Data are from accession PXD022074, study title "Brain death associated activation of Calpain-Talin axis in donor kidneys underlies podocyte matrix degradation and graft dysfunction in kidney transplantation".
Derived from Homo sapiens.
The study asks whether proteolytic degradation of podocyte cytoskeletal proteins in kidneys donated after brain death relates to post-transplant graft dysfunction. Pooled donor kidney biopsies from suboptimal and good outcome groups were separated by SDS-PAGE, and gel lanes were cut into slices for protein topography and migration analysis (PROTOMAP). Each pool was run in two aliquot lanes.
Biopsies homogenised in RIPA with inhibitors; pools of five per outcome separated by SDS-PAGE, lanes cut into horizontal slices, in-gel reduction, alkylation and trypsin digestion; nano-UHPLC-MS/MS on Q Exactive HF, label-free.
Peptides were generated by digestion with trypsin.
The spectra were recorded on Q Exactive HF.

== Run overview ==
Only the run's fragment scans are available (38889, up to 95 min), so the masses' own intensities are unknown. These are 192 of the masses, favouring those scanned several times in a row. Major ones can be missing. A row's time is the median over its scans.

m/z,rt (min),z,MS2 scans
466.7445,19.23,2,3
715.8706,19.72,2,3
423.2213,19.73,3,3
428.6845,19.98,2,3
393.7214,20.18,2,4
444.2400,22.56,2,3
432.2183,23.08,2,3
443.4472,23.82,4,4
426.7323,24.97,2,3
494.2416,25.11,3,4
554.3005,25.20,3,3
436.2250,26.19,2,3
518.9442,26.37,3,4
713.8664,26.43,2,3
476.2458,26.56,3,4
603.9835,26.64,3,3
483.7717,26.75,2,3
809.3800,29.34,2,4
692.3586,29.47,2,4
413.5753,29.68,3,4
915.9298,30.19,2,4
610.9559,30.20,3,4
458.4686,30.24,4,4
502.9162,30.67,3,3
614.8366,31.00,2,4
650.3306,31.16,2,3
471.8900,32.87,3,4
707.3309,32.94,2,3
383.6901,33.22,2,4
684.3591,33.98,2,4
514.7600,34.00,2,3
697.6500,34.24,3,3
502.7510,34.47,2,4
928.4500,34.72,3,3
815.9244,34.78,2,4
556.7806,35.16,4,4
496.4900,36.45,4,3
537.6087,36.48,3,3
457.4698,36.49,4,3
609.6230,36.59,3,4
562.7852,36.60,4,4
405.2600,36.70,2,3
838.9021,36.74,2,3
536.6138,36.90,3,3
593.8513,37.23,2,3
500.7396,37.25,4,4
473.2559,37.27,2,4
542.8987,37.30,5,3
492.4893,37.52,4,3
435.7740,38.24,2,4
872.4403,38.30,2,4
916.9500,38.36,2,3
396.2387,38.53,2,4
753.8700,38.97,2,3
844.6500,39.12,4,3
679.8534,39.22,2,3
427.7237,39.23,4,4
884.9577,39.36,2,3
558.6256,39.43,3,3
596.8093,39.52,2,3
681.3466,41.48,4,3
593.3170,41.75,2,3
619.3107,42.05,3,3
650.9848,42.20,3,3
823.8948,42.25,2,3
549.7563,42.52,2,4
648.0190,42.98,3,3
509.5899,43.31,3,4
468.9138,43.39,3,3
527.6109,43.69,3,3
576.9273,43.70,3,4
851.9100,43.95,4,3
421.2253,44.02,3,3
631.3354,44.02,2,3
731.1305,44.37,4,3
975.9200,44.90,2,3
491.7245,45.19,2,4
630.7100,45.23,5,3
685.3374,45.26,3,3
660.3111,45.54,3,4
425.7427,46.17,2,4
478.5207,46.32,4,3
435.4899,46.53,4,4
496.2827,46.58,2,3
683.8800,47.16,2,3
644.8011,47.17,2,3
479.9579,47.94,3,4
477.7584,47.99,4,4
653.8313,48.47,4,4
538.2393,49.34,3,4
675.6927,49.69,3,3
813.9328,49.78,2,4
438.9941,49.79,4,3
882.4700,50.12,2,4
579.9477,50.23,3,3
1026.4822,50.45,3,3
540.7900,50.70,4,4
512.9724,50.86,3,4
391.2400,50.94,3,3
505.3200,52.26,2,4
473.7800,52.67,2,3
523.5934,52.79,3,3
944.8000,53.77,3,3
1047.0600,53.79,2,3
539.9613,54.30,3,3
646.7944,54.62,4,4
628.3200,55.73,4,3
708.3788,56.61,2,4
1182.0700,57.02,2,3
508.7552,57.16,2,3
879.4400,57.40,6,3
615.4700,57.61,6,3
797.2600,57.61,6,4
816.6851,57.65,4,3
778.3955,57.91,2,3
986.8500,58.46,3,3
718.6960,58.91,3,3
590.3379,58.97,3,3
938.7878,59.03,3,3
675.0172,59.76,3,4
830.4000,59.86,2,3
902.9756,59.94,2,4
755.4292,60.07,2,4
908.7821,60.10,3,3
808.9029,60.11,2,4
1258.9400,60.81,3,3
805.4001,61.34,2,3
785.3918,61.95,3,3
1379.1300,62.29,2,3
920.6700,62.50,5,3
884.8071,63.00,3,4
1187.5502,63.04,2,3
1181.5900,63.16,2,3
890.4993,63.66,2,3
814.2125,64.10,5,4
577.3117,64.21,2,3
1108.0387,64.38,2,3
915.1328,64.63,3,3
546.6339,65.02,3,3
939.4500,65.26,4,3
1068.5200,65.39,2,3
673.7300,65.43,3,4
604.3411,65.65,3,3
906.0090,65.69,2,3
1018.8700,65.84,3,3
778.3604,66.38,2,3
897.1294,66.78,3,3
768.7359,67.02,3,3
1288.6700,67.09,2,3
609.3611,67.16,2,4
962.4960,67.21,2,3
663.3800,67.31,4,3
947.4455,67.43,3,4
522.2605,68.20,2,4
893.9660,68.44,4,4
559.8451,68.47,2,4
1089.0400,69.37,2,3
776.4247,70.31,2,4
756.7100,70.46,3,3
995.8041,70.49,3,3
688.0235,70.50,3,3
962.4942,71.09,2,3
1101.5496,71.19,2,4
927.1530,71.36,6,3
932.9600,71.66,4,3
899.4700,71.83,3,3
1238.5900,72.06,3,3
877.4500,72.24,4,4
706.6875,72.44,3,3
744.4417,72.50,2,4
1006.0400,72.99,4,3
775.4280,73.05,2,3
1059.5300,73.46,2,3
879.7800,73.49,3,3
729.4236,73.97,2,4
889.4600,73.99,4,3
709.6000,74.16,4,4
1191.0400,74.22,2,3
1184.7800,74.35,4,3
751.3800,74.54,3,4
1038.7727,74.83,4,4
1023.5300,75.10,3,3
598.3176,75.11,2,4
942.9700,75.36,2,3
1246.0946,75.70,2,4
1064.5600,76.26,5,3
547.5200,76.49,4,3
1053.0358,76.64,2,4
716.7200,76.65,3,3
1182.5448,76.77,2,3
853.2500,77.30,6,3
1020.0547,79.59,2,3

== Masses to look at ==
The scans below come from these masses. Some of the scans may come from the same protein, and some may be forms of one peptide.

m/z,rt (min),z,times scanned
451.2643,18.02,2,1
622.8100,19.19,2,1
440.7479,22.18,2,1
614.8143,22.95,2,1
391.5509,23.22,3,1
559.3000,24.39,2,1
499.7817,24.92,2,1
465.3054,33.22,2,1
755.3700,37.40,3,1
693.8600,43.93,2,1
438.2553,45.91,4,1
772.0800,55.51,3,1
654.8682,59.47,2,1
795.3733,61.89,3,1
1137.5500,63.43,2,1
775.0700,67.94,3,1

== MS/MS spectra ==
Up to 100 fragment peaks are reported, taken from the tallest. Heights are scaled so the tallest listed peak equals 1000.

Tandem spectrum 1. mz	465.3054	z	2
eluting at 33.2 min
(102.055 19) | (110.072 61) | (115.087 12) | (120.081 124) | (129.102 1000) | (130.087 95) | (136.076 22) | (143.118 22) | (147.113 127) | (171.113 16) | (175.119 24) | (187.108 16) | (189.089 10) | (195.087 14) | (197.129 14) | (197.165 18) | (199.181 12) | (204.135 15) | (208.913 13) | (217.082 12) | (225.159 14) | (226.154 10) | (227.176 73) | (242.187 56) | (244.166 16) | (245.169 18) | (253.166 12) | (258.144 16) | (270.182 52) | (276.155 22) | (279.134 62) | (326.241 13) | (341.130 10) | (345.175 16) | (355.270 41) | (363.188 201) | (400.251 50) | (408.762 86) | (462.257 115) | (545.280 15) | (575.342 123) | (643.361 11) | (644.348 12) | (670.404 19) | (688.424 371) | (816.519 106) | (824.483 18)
Top candidate: IKLLVSEK
ID confidence: 0.99
Source protein: Acyl-coenzyme A synthetase ACSM2B, mitochondrial (ACSM2B, Q68CK6) (or a close relative)
Fragment matches: E immonium 102.055 | y1-H2O 129.102 | y1-NH3 130.087 | y1 147.113 | internal VS 187.108 | internal SE-CO 189.089 | internal LL-CO 199.181 | internal SE 217.082 | b2-NH3 225.159 | internal LL 227.176 | b2 242.187 | y2-H2O 258.144 | y2 276.155 | internal LLV 326.241 | y3-H2O 345.175 | b3 355.270 | y3 363.188 | y7-NH3^2 400.251 | y7^2 408.762 | y4 462.257 | y5 575.342 | y6 688.424 | y7 816.519

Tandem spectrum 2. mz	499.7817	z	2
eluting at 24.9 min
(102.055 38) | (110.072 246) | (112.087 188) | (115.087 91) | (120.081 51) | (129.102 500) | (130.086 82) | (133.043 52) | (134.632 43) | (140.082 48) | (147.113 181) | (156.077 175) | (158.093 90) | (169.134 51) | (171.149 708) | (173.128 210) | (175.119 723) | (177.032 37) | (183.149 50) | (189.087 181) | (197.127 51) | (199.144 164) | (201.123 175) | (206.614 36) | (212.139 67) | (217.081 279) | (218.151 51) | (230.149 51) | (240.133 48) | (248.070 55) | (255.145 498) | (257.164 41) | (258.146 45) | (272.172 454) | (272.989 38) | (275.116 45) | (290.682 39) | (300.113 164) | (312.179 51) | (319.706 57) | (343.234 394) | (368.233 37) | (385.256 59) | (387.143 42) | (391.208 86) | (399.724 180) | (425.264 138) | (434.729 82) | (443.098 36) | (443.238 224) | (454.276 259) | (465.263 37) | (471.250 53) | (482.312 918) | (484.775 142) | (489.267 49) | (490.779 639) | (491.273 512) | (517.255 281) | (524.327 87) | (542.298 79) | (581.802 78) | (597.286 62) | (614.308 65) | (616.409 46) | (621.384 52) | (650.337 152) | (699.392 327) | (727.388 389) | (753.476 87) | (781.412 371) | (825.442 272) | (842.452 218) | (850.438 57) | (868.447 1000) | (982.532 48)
Top candidate: ISC(+57.02)RPLPR
ID confidence: 0.99
Source protein: Alanine--glyoxylate aminotransferase 2, mitochondrial (AGXT2, Q9BYV1)
Fragment matches: R-NH3 immonium 112.087 | C(cam) immonium 133.043 | y1-NH3 158.093 | a2 173.128 | y1 175.119 | b2 201.123 | internal SC(+57.02) 248.070 | y2-NH3 255.145 | y2 272.172 | y5^2 319.706 | y3-NH3 368.233 | y3 385.256 | y6-NH3^2 391.208 | y6^2 399.724 | y7-NH3^2 434.729 | y7^2 443.238 | y4 482.312 | prec-H2O^2 490.779 | prec-NH3^2 491.273 | b4 517.255 | b5-NH3 597.286 | b5 614.308 | y5-NH3 621.384 | b6 727.388 | y6-NH3 781.412 | y7-NH3 868.447

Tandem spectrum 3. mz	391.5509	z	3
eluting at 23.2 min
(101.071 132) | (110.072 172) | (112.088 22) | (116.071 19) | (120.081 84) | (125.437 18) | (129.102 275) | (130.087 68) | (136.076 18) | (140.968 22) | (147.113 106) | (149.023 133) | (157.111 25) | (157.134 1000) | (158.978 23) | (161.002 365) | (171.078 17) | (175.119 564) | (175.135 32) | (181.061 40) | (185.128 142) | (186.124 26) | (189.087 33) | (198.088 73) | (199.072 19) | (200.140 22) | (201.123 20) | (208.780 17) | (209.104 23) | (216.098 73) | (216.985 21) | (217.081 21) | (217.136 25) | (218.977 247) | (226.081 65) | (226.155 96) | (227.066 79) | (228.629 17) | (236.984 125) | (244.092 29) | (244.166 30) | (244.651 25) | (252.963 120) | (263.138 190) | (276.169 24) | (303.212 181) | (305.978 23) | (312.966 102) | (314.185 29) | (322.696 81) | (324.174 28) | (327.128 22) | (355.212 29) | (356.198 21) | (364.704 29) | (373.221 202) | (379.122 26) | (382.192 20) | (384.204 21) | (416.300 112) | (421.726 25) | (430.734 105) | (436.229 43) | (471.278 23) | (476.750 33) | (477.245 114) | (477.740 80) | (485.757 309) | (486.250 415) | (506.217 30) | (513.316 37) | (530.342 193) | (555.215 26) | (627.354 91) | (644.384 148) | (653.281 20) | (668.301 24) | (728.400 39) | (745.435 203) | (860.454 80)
Top candidate: AIQDTNNLKR
ID confidence: 0.99
Source protein: Protein Njmu-R1 (C17orf75, Q9HAS0)
Fragment matches: Q immonium 101.071 | R-NH3 immonium 112.088 | a2 157.134 | y1 175.119 | b2 185.128 | internal DT-CO 189.087 | internal TN-H2O 198.088 | internal DT-H2O 199.072 | y3-NH3^2 200.140 | internal TN 216.098 | internal DT 217.081 | internal QD 244.092 | y2 303.212 | y5-NH3^2 314.185 | y5^2 322.696 | y6-NH3^2 364.704 | y6^2 373.221 | y3 416.300 | y7-H2O^2 421.726 | y7^2 430.734 | y8-H2O^2 485.757 | y8-NH3^2 486.250 | y4-NH3 513.316 | y4 530.342 | y5-NH3 627.354 | y5 644.384 | y6-NH3 728.400 | y6 745.435 | y7 860.454

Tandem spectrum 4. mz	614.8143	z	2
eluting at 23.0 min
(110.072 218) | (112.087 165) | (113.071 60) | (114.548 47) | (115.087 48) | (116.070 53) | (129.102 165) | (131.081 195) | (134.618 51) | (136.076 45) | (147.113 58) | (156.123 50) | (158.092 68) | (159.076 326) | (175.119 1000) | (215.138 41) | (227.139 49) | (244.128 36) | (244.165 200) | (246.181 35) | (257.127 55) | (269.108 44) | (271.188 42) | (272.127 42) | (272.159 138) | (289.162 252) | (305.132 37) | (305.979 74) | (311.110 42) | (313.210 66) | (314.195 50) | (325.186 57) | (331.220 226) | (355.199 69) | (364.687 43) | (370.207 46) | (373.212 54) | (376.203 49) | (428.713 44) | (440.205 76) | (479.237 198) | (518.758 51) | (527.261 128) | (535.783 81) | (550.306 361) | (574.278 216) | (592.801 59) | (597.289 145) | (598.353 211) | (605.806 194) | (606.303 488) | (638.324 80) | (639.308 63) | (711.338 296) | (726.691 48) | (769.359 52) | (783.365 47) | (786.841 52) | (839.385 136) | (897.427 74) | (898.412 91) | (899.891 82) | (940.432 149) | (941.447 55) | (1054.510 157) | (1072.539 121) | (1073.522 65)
Top candidate: SALTQHMERR
ID confidence: 0.99
Source protein: Alanine--glyoxylate aminotransferase 2, mitochondrial (AGXT2, Q9BYV1)
Fragment matches: H immonium 110.072 | R-NH3 immonium 112.087 | a2 131.081 | y1-NH3 158.092 | b2 159.076 | y1 175.119 | internal LT 215.138 | a3 244.165 | internal HM 269.108 | b3 272.159 | y2-H2O 313.210 | y2-NH3 314.195 | y2 331.220 | b4-H2O 355.199 | y5^2 364.687 | b4 373.212 | y6^2 428.713 | y7^2 479.237 | b9-H2O^2 518.758 | y8-NH3^2 527.261 | y8^2 535.783 | y4-NH3 574.278 | prec-H2O^2 605.806 | prec-NH3^2 606.303 | b6 638.324 | y5-NH3 711.338 | b7 769.359 | y6-NH3 839.385 | b8 898.412 | y7-NH3 940.432 | b9 1054.510

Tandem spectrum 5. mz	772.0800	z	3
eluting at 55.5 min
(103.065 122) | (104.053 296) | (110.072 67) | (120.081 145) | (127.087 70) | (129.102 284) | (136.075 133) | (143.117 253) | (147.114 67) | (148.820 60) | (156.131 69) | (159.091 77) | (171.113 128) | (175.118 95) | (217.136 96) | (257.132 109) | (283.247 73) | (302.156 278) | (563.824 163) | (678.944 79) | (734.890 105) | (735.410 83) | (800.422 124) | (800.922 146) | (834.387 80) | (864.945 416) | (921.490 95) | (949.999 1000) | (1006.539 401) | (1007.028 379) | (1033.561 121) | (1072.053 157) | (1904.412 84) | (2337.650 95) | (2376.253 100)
Top candidate: GLMIGIEMVQDKISC(+57.02)RPLPR via the M+1 peak
ID confidence: 0.90
Source protein: Alanine--glyoxylate aminotransferase 2, mitochondrial (AGXT2, Q9BYV1)
Fragment matches: M immonium 104.053 | a2 143.117 | b2 171.113 | y1 175.118 | b3 302.156 | y9^2 563.824 | y13^2 800.422 | y13^2 isotope 800.922 | y14^2 864.945 | y15^2 921.490 | y16^2 949.999 | y17^2 1006.539 | y18^2 1072.053

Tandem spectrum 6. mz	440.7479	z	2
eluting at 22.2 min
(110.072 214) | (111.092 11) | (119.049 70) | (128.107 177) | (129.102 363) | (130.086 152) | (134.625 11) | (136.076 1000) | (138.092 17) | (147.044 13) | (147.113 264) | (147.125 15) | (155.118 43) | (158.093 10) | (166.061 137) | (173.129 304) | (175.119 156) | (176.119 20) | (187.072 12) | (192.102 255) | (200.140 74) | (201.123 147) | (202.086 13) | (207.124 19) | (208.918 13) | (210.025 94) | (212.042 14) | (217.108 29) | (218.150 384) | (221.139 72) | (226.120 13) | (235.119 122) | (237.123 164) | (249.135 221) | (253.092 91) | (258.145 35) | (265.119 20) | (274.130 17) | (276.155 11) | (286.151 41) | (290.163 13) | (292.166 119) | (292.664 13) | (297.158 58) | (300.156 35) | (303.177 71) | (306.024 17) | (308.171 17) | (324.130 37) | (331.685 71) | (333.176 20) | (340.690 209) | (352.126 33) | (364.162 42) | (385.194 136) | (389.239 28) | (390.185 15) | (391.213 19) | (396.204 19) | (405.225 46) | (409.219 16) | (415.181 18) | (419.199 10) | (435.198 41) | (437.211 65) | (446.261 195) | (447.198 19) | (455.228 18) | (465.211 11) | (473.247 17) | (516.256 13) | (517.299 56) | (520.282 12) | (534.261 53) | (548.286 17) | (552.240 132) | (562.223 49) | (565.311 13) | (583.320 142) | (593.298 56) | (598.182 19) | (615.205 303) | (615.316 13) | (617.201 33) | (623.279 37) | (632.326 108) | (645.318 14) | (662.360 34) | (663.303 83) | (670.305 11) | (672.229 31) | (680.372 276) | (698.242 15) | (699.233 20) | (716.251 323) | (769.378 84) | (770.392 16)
Top candidate: VTPHGLEK
ID confidence: 0.99
Source protein: Partitioning defective 6 homolog beta (PARD6B, Q9BYG5) (or a close relative)
Fragment matches: H immonium 110.072 | y1-H2O 129.102 | y1-NH3 130.086 | y1 147.113 | a2 173.129 | b2 201.123 | y2-H2O 258.145 | y2 276.155 | y5^2 292.166 | internal GLE 300.156 | b6^2 303.177 | internal HGL 308.171 | y6-H2O^2 331.685 | y6^2 340.690 | y3 389.239 | y7^2 391.213 | internal PHGL 405.225 | internal HGLE 437.211 | y4 446.261 | y5-H2O 565.311 | y5 583.320 | y6-H2O 662.360 | y6 680.372

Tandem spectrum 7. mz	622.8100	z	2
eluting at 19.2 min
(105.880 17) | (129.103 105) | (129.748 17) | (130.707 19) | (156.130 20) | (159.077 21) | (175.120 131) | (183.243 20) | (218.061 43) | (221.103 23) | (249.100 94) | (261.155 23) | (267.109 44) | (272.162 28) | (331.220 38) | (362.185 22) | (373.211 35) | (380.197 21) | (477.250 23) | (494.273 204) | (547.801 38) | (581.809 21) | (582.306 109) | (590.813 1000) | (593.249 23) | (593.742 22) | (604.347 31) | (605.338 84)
Relative to scan 4, this peptide measures about 15.99 Da heavier. Recurring here: that scan's b2, b3, b4, y1 and y2.
Top candidate: SALTQHM(+15.99)ERR
ID confidence: 0.90
Source protein: Alanine--glyoxylate aminotransferase 2, mitochondrial (AGXT2, Q9BYV1)
Fragment matches: b2 159.077 | y1 175.120 | b3 272.162 | y2 331.220 | b4 373.211 | prec-CH4SO^2 590.813

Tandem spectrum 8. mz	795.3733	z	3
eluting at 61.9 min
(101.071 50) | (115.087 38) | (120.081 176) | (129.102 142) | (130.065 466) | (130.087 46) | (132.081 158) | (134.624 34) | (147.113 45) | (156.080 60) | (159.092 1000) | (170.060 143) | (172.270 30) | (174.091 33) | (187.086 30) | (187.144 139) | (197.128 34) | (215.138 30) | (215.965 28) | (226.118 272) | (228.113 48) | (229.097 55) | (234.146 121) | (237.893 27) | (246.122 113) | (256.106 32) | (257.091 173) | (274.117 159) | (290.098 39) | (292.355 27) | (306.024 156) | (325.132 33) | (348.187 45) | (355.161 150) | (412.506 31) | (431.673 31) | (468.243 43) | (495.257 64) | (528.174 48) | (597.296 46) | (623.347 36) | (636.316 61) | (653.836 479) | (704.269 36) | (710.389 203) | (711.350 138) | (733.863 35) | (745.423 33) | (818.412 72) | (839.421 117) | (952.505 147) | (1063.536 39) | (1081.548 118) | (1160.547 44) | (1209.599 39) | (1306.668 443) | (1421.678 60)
Top candidate: WSSSDWTLDPQELESKFNSK
ID confidence: 0.99
Source protein: Kynurenine--oxoglutarate transaminase 3 (KYAT3, Q6YP21)
Fragment matches: Q immonium 101.071 | F immonium 120.081 | y1-H2O 129.102 | y1-NH3 130.087 | y1 147.113 | W immonium 159.092 | internal TL-CO 187.144 | internal TL-H2O 197.128 | internal TL 215.138 | internal PQ 226.118 | y2 234.146 | a2 246.122 | b2-H2O 256.106 | b2 274.117 | internal SSD 290.098 | y3 348.187 | internal PQE 355.161 | y8-NH3^2 468.243 | y4 495.257 | y5 623.347 | y11^2 653.836 | y6 710.389 | y12^2 711.350 | y14^2 818.412 | y7 839.421 | y8 952.505 | y9-H2O 1063.536 | y9 1081.548 | y10 1209.599 | y11 1306.668 | y12 1421.678

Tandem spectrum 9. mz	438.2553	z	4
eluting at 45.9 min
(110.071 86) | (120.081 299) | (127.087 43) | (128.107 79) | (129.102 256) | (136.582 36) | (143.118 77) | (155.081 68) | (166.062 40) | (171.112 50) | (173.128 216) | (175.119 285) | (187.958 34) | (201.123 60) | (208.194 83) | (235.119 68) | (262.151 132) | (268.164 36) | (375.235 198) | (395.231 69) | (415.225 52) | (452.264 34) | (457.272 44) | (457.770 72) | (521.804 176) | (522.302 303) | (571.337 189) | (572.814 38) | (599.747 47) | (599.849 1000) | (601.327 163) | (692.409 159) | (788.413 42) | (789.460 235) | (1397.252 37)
Top candidate: VTPHGLEKVPGIFISR
ID confidence: 0.90
Source protein: Partitioning defective 6 homolog beta (PARD6B, Q9BYG5) (or a close relative)
Fragment matches: H immonium 110.071 | F immonium 120.081 | internal PG-CO 127.087 | internal GL-CO 143.118 | internal PG 155.081 | internal GL 171.112 | a2 173.128 | y1 175.119 | b2 201.123 | internal PH 235.119 | y2 262.151 | internal PGI 268.164 | y3 375.235 | y7^2 395.231 | y4 522.302 | y6 692.409 | y7 789.460

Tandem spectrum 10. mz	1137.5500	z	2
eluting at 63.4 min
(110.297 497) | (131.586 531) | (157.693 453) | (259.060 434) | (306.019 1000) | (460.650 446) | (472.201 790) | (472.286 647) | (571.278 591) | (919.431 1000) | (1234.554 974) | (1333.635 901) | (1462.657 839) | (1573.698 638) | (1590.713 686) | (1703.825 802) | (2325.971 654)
Top candidate: VAGDEVIQEVDTVASEC(+57.02)PSLR
ID confidence: 0.90
Source protein: Acyl-coenzyme A synthetase ACSM2B, mitochondrial (ACSM2B, Q68CK6) (or a close relative)
Fragment matches: b5 472.201 | y4 472.286 | b6 571.278 | y8 919.431 | y11 1234.554 | y12 1333.635 | y13 1462.657 | y14-NH3 1573.698 | y14 1590.713 | y15 1703.825

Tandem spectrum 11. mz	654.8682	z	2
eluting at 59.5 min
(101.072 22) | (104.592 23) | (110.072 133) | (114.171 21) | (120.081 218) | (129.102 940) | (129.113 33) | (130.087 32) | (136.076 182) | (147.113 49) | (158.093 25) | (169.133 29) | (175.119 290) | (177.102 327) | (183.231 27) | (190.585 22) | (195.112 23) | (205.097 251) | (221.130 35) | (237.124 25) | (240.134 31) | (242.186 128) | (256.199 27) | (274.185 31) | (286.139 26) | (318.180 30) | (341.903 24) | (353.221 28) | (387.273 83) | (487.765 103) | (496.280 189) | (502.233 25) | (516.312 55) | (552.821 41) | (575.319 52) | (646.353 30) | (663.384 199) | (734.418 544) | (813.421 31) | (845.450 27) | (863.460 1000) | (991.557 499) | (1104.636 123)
Top candidate: GFLKEAFELVR
ID confidence: 0.99
Source protein: Alanine--glyoxylate aminotransferase 2, mitochondrial (AGXT2, Q9BYV1)
Fragment matches: F immonium 120.081 | R immonium 129.113 | y1-NH3 158.093 | y1 175.119 | a2 177.102 | b2 205.097 | internal LK 242.186 | y2 274.185 | b3 318.180 | y3 387.273 | y8-NH3^2 487.765 | y8^2 496.280 | y4 516.312 | y9^2 552.821 | b5 575.319 | b6 646.353 | y5 663.384 | y6 734.418 | y7-H2O 845.450 | y7 863.460 | y8 991.557 | y9 1104.636

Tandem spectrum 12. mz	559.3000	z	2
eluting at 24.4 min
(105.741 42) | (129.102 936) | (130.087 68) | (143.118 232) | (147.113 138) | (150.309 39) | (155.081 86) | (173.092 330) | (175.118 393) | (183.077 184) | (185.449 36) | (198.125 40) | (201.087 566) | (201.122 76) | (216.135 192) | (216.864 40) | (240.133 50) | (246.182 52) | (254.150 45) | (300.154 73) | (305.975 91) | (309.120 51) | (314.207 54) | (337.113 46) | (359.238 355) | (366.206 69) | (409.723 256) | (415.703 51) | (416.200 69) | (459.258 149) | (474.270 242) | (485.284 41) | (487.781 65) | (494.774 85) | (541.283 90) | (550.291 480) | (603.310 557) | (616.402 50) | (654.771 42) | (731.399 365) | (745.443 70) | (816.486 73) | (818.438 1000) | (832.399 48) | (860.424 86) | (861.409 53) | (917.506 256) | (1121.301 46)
Top candidate: EAVSKEDLAR
ID confidence: 0.90
Source protein: Pantothenate kinase 2, mitochondrial (PANK2, Q9BZ23)
Fragment matches: a2 173.092 | y1 175.118 | b2-H2O 183.077 | internal SK-H2O 198.125 | b2 201.087 | internal SK 216.135 | b3 300.154 | y3 359.238 | y6^2 366.206 | y7^2 409.723 | y8^2 459.258 | y4 474.270 | y9^2 494.774 | prec-H2O^2 550.291 | y5 603.310 | y6 731.399 | y7 818.438 | y8 917.506

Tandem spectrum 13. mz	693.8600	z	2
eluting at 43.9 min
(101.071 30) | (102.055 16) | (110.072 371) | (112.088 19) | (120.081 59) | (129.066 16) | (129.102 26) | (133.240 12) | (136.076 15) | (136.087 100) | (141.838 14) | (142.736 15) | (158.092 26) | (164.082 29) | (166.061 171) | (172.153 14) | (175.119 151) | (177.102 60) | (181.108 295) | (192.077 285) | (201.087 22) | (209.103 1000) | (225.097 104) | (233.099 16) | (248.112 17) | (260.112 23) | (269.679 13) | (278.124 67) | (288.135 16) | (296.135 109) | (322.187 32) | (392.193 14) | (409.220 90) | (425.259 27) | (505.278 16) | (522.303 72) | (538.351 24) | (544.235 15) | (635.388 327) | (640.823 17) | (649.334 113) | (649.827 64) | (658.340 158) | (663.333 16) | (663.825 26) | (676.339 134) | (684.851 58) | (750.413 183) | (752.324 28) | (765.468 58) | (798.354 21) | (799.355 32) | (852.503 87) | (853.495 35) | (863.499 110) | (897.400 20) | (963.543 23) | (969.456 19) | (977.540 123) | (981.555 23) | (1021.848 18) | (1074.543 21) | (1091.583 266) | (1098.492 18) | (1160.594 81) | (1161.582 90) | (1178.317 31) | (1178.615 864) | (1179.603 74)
Top candidate: AHSNNIDIISFR
ID confidence: 0.99
Source protein: Alanine--glyoxylate aminotransferase 2, mitochondrial (AGXT2, Q9BYV1)
Fragment matches: H immonium 110.072 | R-NH3 immonium 112.088 | F immonium 120.081 | y1-NH3 158.092 | y1 175.119 | a2 181.108 | b2 209.103 | internal HS 225.097 | b3-H2O 278.124 | b3 296.135 | y2 322.187 | y3-NH3 392.193 | y3 409.220 | y4-NH3 505.278 | y4 522.303 | y5 635.388 | y11-H2O^2 649.334 | y11-NH3^2 649.827 | y11^2 658.340 | prec-H2O^2 684.851 | y6 750.413 | y7 863.499 | y8 977.540 | y9 1091.583 | y10-H2O 1160.594 | y10-NH3 1161.582 | y10 1178.615
Probably mixed in: GFGVDHGQVAEQSAGVLHLR [z=3] - y3 425.259 | y7 765.468 | b8 798.354 | y8 852.503

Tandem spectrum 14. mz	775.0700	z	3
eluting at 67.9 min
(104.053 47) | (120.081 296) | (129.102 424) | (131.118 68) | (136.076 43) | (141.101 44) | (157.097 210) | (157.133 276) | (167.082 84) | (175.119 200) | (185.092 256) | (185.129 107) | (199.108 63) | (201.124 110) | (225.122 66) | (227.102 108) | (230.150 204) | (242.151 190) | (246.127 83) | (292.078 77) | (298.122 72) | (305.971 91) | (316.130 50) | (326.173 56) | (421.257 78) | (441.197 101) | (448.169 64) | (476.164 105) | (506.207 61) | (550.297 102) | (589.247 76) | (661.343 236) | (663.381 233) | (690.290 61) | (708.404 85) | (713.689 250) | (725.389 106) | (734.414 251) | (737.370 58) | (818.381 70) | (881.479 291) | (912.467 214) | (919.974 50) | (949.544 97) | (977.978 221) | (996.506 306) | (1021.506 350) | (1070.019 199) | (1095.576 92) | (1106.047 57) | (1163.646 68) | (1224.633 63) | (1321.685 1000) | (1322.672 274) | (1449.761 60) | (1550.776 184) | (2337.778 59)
Top candidate: IAPSMC(+57.02)ITKPEVDFAVE(+14.02)VFR
ID confidence: 0.55
Runners-up: something unlisted, probability 0.45
Source protein: Alanine--glyoxylate aminotransferase 2, mitochondrial (AGXT2, Q9BYV1), if the peptide is right
Fragment matches: M immonium 104.053 | F immonium 120.081 | internal PS-CO 157.097 | a2 157.133 | internal PS-H2O 167.082 | y1 175.119 | internal PS 185.092 | b2 185.129 | internal PE-CO 199.108 | internal PE 227.102 | internal TK 230.150 | internal MC(+57.02) 292.078 | internal PSM-H2O 298.122 | internal PSM 316.130 | internal PEV 326.173 | y3 421.257 | internal PEVD 441.197 | internal PSMC(+57.02) 476.164 | internal MC(+57.02)IT 506.207 | internal PSMC(+57.02)I 589.247 | y11^2 661.343 | y5 663.381 | internal PSMC(+57.02)IT 690.290 | y18^3 713.689 | y12^2 725.389 | y6 734.414 | y19^3 737.370 | y7 881.479 | y15^2 912.467 | y16^2 977.978 | y8 996.506 | y17^2 1021.506 | y18^2 1070.019 | y9 1095.576 | y10 1224.633 | y11 1321.685 | y12 1449.761

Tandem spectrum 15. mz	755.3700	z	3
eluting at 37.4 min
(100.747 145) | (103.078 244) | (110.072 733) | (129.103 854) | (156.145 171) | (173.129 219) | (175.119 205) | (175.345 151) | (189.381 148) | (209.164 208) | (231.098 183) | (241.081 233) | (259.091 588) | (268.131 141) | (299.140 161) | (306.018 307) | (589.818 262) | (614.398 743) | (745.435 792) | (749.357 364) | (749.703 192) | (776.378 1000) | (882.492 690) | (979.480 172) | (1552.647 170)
Top candidate: EEVNQIHEDC(+57.02)KHMGLLVGR
ID confidence: 0.90
Source protein: Alanine--glyoxylate aminotransferase 2, mitochondrial (AGXT2, Q9BYV1)
Fragment matches: H immonium 110.072 | y1 175.119 | a2 231.098 | b2-H2O 241.081 | b2 259.091 | y6 614.398 | y7 745.435 | prec-H2O^3 749.357 | prec-NH3^3 749.703 | y13^2 776.378 | y8 882.492

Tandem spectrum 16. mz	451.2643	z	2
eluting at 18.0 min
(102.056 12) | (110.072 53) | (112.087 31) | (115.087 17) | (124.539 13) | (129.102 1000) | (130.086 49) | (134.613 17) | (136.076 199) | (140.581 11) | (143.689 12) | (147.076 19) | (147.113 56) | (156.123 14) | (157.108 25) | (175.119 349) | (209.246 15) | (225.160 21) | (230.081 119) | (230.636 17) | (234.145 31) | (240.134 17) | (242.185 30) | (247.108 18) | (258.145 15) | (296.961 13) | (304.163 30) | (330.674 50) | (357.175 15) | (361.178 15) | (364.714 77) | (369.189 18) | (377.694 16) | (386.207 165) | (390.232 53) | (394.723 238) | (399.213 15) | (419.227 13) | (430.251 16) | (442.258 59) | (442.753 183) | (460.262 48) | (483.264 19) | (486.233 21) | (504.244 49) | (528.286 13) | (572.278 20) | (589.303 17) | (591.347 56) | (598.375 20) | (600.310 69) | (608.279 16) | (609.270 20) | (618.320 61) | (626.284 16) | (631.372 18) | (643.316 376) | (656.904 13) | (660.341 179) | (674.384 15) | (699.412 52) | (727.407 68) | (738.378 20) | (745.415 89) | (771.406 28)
Top candidate: LKAERER
ID confidence: 0.90
Fragment matches: E immonium 102.056 | R-NH3 immonium 112.087 | y1-H2O 157.108 | y1 175.119 | b2-NH3 225.160 | b2 242.185 | y2 304.163 | y5^2 330.674 | y6-NH3^2 386.207 | y6^2 394.723 | b4 442.258 | prec-NH3^2 442.753 | y3 460.262 | internal AERE 486.233 | y4-NH3 572.278 | y4 589.303 | b5 598.375 | y5-NH3 643.316 | y5 660.341 | a6 699.412 | b6 727.407 | y6-NH3 771.406

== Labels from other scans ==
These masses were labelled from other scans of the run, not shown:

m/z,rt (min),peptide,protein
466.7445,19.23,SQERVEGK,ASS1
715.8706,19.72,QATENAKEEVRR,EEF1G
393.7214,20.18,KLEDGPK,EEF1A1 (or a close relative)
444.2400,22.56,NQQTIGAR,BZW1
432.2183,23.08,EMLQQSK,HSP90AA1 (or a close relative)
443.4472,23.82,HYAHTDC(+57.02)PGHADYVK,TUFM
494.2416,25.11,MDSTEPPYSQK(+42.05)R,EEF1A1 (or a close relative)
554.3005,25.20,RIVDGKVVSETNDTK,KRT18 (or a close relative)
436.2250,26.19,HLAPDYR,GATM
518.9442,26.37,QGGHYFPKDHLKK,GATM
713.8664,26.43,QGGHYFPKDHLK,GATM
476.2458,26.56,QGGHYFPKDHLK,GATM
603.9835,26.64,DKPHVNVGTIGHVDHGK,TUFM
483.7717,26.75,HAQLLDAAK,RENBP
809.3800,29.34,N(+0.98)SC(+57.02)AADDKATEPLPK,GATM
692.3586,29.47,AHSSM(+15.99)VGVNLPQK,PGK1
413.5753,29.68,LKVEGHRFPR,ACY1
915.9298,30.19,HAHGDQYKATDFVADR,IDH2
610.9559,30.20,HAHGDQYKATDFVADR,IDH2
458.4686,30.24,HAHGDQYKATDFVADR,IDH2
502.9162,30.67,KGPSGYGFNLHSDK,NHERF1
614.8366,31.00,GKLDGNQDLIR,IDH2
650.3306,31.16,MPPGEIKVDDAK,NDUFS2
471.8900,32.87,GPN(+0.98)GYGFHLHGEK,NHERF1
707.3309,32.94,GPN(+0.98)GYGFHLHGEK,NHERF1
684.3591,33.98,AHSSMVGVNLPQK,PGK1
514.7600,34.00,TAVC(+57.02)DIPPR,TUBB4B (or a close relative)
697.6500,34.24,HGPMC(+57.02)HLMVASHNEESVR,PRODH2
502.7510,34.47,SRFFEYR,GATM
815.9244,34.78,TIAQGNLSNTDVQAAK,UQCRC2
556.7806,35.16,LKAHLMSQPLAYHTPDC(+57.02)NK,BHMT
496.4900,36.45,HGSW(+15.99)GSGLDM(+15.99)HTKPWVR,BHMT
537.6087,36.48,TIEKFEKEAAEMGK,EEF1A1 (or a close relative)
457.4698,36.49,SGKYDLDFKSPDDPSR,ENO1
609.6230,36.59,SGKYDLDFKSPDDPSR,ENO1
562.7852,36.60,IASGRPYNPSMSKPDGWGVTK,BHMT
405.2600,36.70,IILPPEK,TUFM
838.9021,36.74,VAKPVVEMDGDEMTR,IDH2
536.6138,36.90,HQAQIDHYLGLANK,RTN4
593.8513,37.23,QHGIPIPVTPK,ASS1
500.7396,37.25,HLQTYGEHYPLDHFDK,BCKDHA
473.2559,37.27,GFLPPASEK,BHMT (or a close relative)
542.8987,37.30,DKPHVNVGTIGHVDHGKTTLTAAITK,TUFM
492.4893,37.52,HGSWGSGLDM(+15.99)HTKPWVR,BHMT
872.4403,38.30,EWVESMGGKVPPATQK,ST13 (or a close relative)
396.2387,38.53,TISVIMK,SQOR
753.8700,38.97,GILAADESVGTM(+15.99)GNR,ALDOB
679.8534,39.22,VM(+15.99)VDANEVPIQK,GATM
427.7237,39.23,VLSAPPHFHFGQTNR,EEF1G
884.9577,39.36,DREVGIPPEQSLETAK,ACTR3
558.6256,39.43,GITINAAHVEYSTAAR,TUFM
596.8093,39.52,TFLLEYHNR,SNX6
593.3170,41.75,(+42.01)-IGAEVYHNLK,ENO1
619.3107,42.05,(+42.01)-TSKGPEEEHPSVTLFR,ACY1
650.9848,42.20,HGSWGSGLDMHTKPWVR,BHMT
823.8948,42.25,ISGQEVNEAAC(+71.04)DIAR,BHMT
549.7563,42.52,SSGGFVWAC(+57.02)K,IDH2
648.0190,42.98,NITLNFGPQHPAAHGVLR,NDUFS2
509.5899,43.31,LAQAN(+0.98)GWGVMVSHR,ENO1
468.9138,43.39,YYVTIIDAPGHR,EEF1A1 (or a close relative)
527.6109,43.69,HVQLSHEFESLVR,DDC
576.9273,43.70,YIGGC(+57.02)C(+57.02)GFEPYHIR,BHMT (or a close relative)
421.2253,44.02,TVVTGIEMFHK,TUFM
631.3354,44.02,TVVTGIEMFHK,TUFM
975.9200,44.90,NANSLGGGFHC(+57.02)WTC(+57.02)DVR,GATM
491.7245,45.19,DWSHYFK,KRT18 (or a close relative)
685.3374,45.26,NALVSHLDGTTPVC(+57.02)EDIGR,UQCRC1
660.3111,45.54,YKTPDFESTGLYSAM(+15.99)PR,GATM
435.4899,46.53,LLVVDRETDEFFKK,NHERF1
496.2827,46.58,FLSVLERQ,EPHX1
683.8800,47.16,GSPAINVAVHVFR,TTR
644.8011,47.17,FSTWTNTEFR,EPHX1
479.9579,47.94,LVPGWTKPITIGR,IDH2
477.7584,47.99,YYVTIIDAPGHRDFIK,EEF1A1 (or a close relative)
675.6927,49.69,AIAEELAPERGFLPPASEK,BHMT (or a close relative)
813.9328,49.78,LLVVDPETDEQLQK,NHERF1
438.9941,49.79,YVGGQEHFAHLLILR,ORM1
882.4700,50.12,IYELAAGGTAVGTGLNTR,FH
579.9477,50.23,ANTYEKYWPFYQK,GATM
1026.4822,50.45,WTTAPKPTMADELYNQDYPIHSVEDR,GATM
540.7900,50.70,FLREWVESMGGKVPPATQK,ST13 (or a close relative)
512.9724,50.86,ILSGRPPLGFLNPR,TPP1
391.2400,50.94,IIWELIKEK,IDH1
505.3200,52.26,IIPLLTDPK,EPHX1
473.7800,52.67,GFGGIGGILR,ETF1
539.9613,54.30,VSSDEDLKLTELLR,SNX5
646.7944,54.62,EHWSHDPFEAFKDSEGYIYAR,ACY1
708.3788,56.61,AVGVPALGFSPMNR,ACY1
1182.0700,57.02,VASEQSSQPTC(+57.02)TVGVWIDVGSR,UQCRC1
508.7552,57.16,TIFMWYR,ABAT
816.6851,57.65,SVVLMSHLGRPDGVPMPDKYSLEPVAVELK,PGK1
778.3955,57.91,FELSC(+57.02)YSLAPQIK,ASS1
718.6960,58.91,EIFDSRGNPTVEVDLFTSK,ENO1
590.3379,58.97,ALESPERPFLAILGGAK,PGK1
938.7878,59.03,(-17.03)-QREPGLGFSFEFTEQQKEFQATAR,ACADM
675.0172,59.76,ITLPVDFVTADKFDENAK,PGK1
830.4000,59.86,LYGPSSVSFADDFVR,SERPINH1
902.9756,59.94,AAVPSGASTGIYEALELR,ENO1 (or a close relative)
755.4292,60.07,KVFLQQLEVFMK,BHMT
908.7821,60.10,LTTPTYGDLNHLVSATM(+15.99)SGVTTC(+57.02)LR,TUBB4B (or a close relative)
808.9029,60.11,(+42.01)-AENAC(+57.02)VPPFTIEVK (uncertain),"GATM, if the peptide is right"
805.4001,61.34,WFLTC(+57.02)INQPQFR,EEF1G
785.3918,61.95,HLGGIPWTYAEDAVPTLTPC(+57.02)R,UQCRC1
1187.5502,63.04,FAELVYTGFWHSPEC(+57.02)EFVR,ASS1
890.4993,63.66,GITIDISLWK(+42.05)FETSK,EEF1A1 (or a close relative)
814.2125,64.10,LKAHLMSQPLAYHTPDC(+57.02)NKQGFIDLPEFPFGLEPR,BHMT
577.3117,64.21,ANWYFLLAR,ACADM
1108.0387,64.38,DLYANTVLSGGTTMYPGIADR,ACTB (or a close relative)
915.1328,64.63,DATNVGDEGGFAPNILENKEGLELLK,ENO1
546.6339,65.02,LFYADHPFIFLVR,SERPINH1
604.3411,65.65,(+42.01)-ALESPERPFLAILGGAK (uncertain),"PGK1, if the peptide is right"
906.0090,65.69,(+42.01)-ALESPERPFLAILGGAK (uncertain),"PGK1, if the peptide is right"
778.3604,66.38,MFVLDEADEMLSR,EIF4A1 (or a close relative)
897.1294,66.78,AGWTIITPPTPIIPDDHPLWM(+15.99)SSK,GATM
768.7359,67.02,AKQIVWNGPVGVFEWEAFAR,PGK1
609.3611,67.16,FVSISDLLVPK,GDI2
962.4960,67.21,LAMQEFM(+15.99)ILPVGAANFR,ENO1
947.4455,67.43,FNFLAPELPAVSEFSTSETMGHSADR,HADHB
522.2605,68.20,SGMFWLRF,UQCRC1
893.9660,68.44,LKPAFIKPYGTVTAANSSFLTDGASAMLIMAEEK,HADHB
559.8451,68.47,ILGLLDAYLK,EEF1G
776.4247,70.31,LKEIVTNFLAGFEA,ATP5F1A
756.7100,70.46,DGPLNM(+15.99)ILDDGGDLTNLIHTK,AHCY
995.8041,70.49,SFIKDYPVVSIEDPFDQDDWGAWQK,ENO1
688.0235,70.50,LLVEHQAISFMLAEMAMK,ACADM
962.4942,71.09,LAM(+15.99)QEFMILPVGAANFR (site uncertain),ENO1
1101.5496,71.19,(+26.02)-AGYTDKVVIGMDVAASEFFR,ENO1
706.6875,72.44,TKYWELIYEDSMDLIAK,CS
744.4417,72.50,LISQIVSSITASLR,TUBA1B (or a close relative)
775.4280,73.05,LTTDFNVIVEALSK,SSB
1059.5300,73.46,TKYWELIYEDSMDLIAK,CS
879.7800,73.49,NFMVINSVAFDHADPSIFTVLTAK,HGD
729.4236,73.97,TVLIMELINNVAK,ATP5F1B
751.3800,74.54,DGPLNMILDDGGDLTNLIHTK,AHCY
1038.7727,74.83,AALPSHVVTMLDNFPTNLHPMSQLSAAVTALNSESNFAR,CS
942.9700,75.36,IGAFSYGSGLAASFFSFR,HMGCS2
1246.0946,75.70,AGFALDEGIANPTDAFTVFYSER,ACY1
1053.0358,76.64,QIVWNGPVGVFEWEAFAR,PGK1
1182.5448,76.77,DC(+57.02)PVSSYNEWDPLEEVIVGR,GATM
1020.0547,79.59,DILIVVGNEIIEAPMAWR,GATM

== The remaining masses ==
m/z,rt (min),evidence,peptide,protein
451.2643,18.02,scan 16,LKAERER,-
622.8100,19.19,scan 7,SALTQHM(+15.99)ERR,AGXT2
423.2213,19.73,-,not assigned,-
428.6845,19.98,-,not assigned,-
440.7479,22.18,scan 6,VTPHGLEK,PARD6B (or a close relative)
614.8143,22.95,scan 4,SALTQHMERR,AGXT2
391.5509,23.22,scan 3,AIQDTNNLKR,C17orf75
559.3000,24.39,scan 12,EAVSKEDLAR,PANK2
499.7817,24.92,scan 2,ISC(+57.02)RPLPR,AGXT2
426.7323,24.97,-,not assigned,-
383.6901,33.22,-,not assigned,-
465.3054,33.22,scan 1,IKLLVSEK,ACSM2B (or a close relative)
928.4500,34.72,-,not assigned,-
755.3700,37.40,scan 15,EEVNQIHEDC(+57.02)KHMGLLVGR,AGXT2
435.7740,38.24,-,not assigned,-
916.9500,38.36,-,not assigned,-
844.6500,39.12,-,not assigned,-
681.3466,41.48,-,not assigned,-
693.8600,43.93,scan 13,AHSNNIDIISFR,AGXT2
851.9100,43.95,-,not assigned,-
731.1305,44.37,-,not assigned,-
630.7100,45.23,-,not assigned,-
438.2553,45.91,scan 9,VTPHGLEKVPGIFISR,PARD6B (or a close relative)
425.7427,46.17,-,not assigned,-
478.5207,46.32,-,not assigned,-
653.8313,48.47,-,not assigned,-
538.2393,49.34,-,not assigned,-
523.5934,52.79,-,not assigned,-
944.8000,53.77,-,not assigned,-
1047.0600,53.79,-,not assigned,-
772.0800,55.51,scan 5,GLMIGIEMVQDKISC(+57.02)RPLPR via the M+1 peak,AGXT2
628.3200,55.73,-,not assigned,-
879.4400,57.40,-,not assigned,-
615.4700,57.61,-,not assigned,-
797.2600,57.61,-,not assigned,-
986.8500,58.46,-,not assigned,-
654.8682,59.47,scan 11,GFLKEAFELVR,AGXT2
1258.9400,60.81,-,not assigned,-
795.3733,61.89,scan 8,WSSSDWTLDPQELESKFNSK,KYAT3
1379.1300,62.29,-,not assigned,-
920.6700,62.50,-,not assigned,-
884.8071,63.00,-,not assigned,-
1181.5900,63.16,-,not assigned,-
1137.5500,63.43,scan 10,VAGDEVIQEVDTVASEC(+57.02)PSLR,ACSM2B (or a close relative)
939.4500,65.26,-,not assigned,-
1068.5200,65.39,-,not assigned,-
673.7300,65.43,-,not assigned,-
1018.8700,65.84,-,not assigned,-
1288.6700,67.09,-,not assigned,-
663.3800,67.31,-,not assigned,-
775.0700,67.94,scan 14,IAPSMC(+57.02)ITKPEVDFAVE(+14.02)VFR (uncertain),"AGXT2, if the peptide is right"
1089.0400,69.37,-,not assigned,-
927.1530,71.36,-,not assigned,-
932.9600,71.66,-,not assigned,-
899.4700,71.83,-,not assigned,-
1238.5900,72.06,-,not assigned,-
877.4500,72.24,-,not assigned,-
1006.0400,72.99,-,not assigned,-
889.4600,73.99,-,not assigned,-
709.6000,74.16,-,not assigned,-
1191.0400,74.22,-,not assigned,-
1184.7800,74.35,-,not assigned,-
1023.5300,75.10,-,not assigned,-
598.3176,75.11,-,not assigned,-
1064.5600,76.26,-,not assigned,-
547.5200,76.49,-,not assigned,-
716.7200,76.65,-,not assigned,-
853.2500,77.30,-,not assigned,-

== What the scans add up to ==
- Scans 1 and 10: 2 peptides of Acyl-coenzyme A synthetase ACSM2B, mitochondrial (ACSM2B, Q68CK6). These scans cover residues 158-186 of its 577 residues. Each could also come from a close relative.
- Scans 2, 4, 5, 7, 11, 13 and 15: 6 peptides of Alanine--glyoxylate aminotransferase 2, mitochondrial (AGXT2, Q9BYV1). These scans cover residues 183-194, 301-311, 435-473 and 503-512 of its 514 residues. Scan 14 may belong here too.
- Scans 6 and 9: 2 peptides of Partitioning defective 6 homolog beta (PARD6B, Q9BYG5). These scans cover residues 181-196 of its 372 residues. Each could also come from a close relative.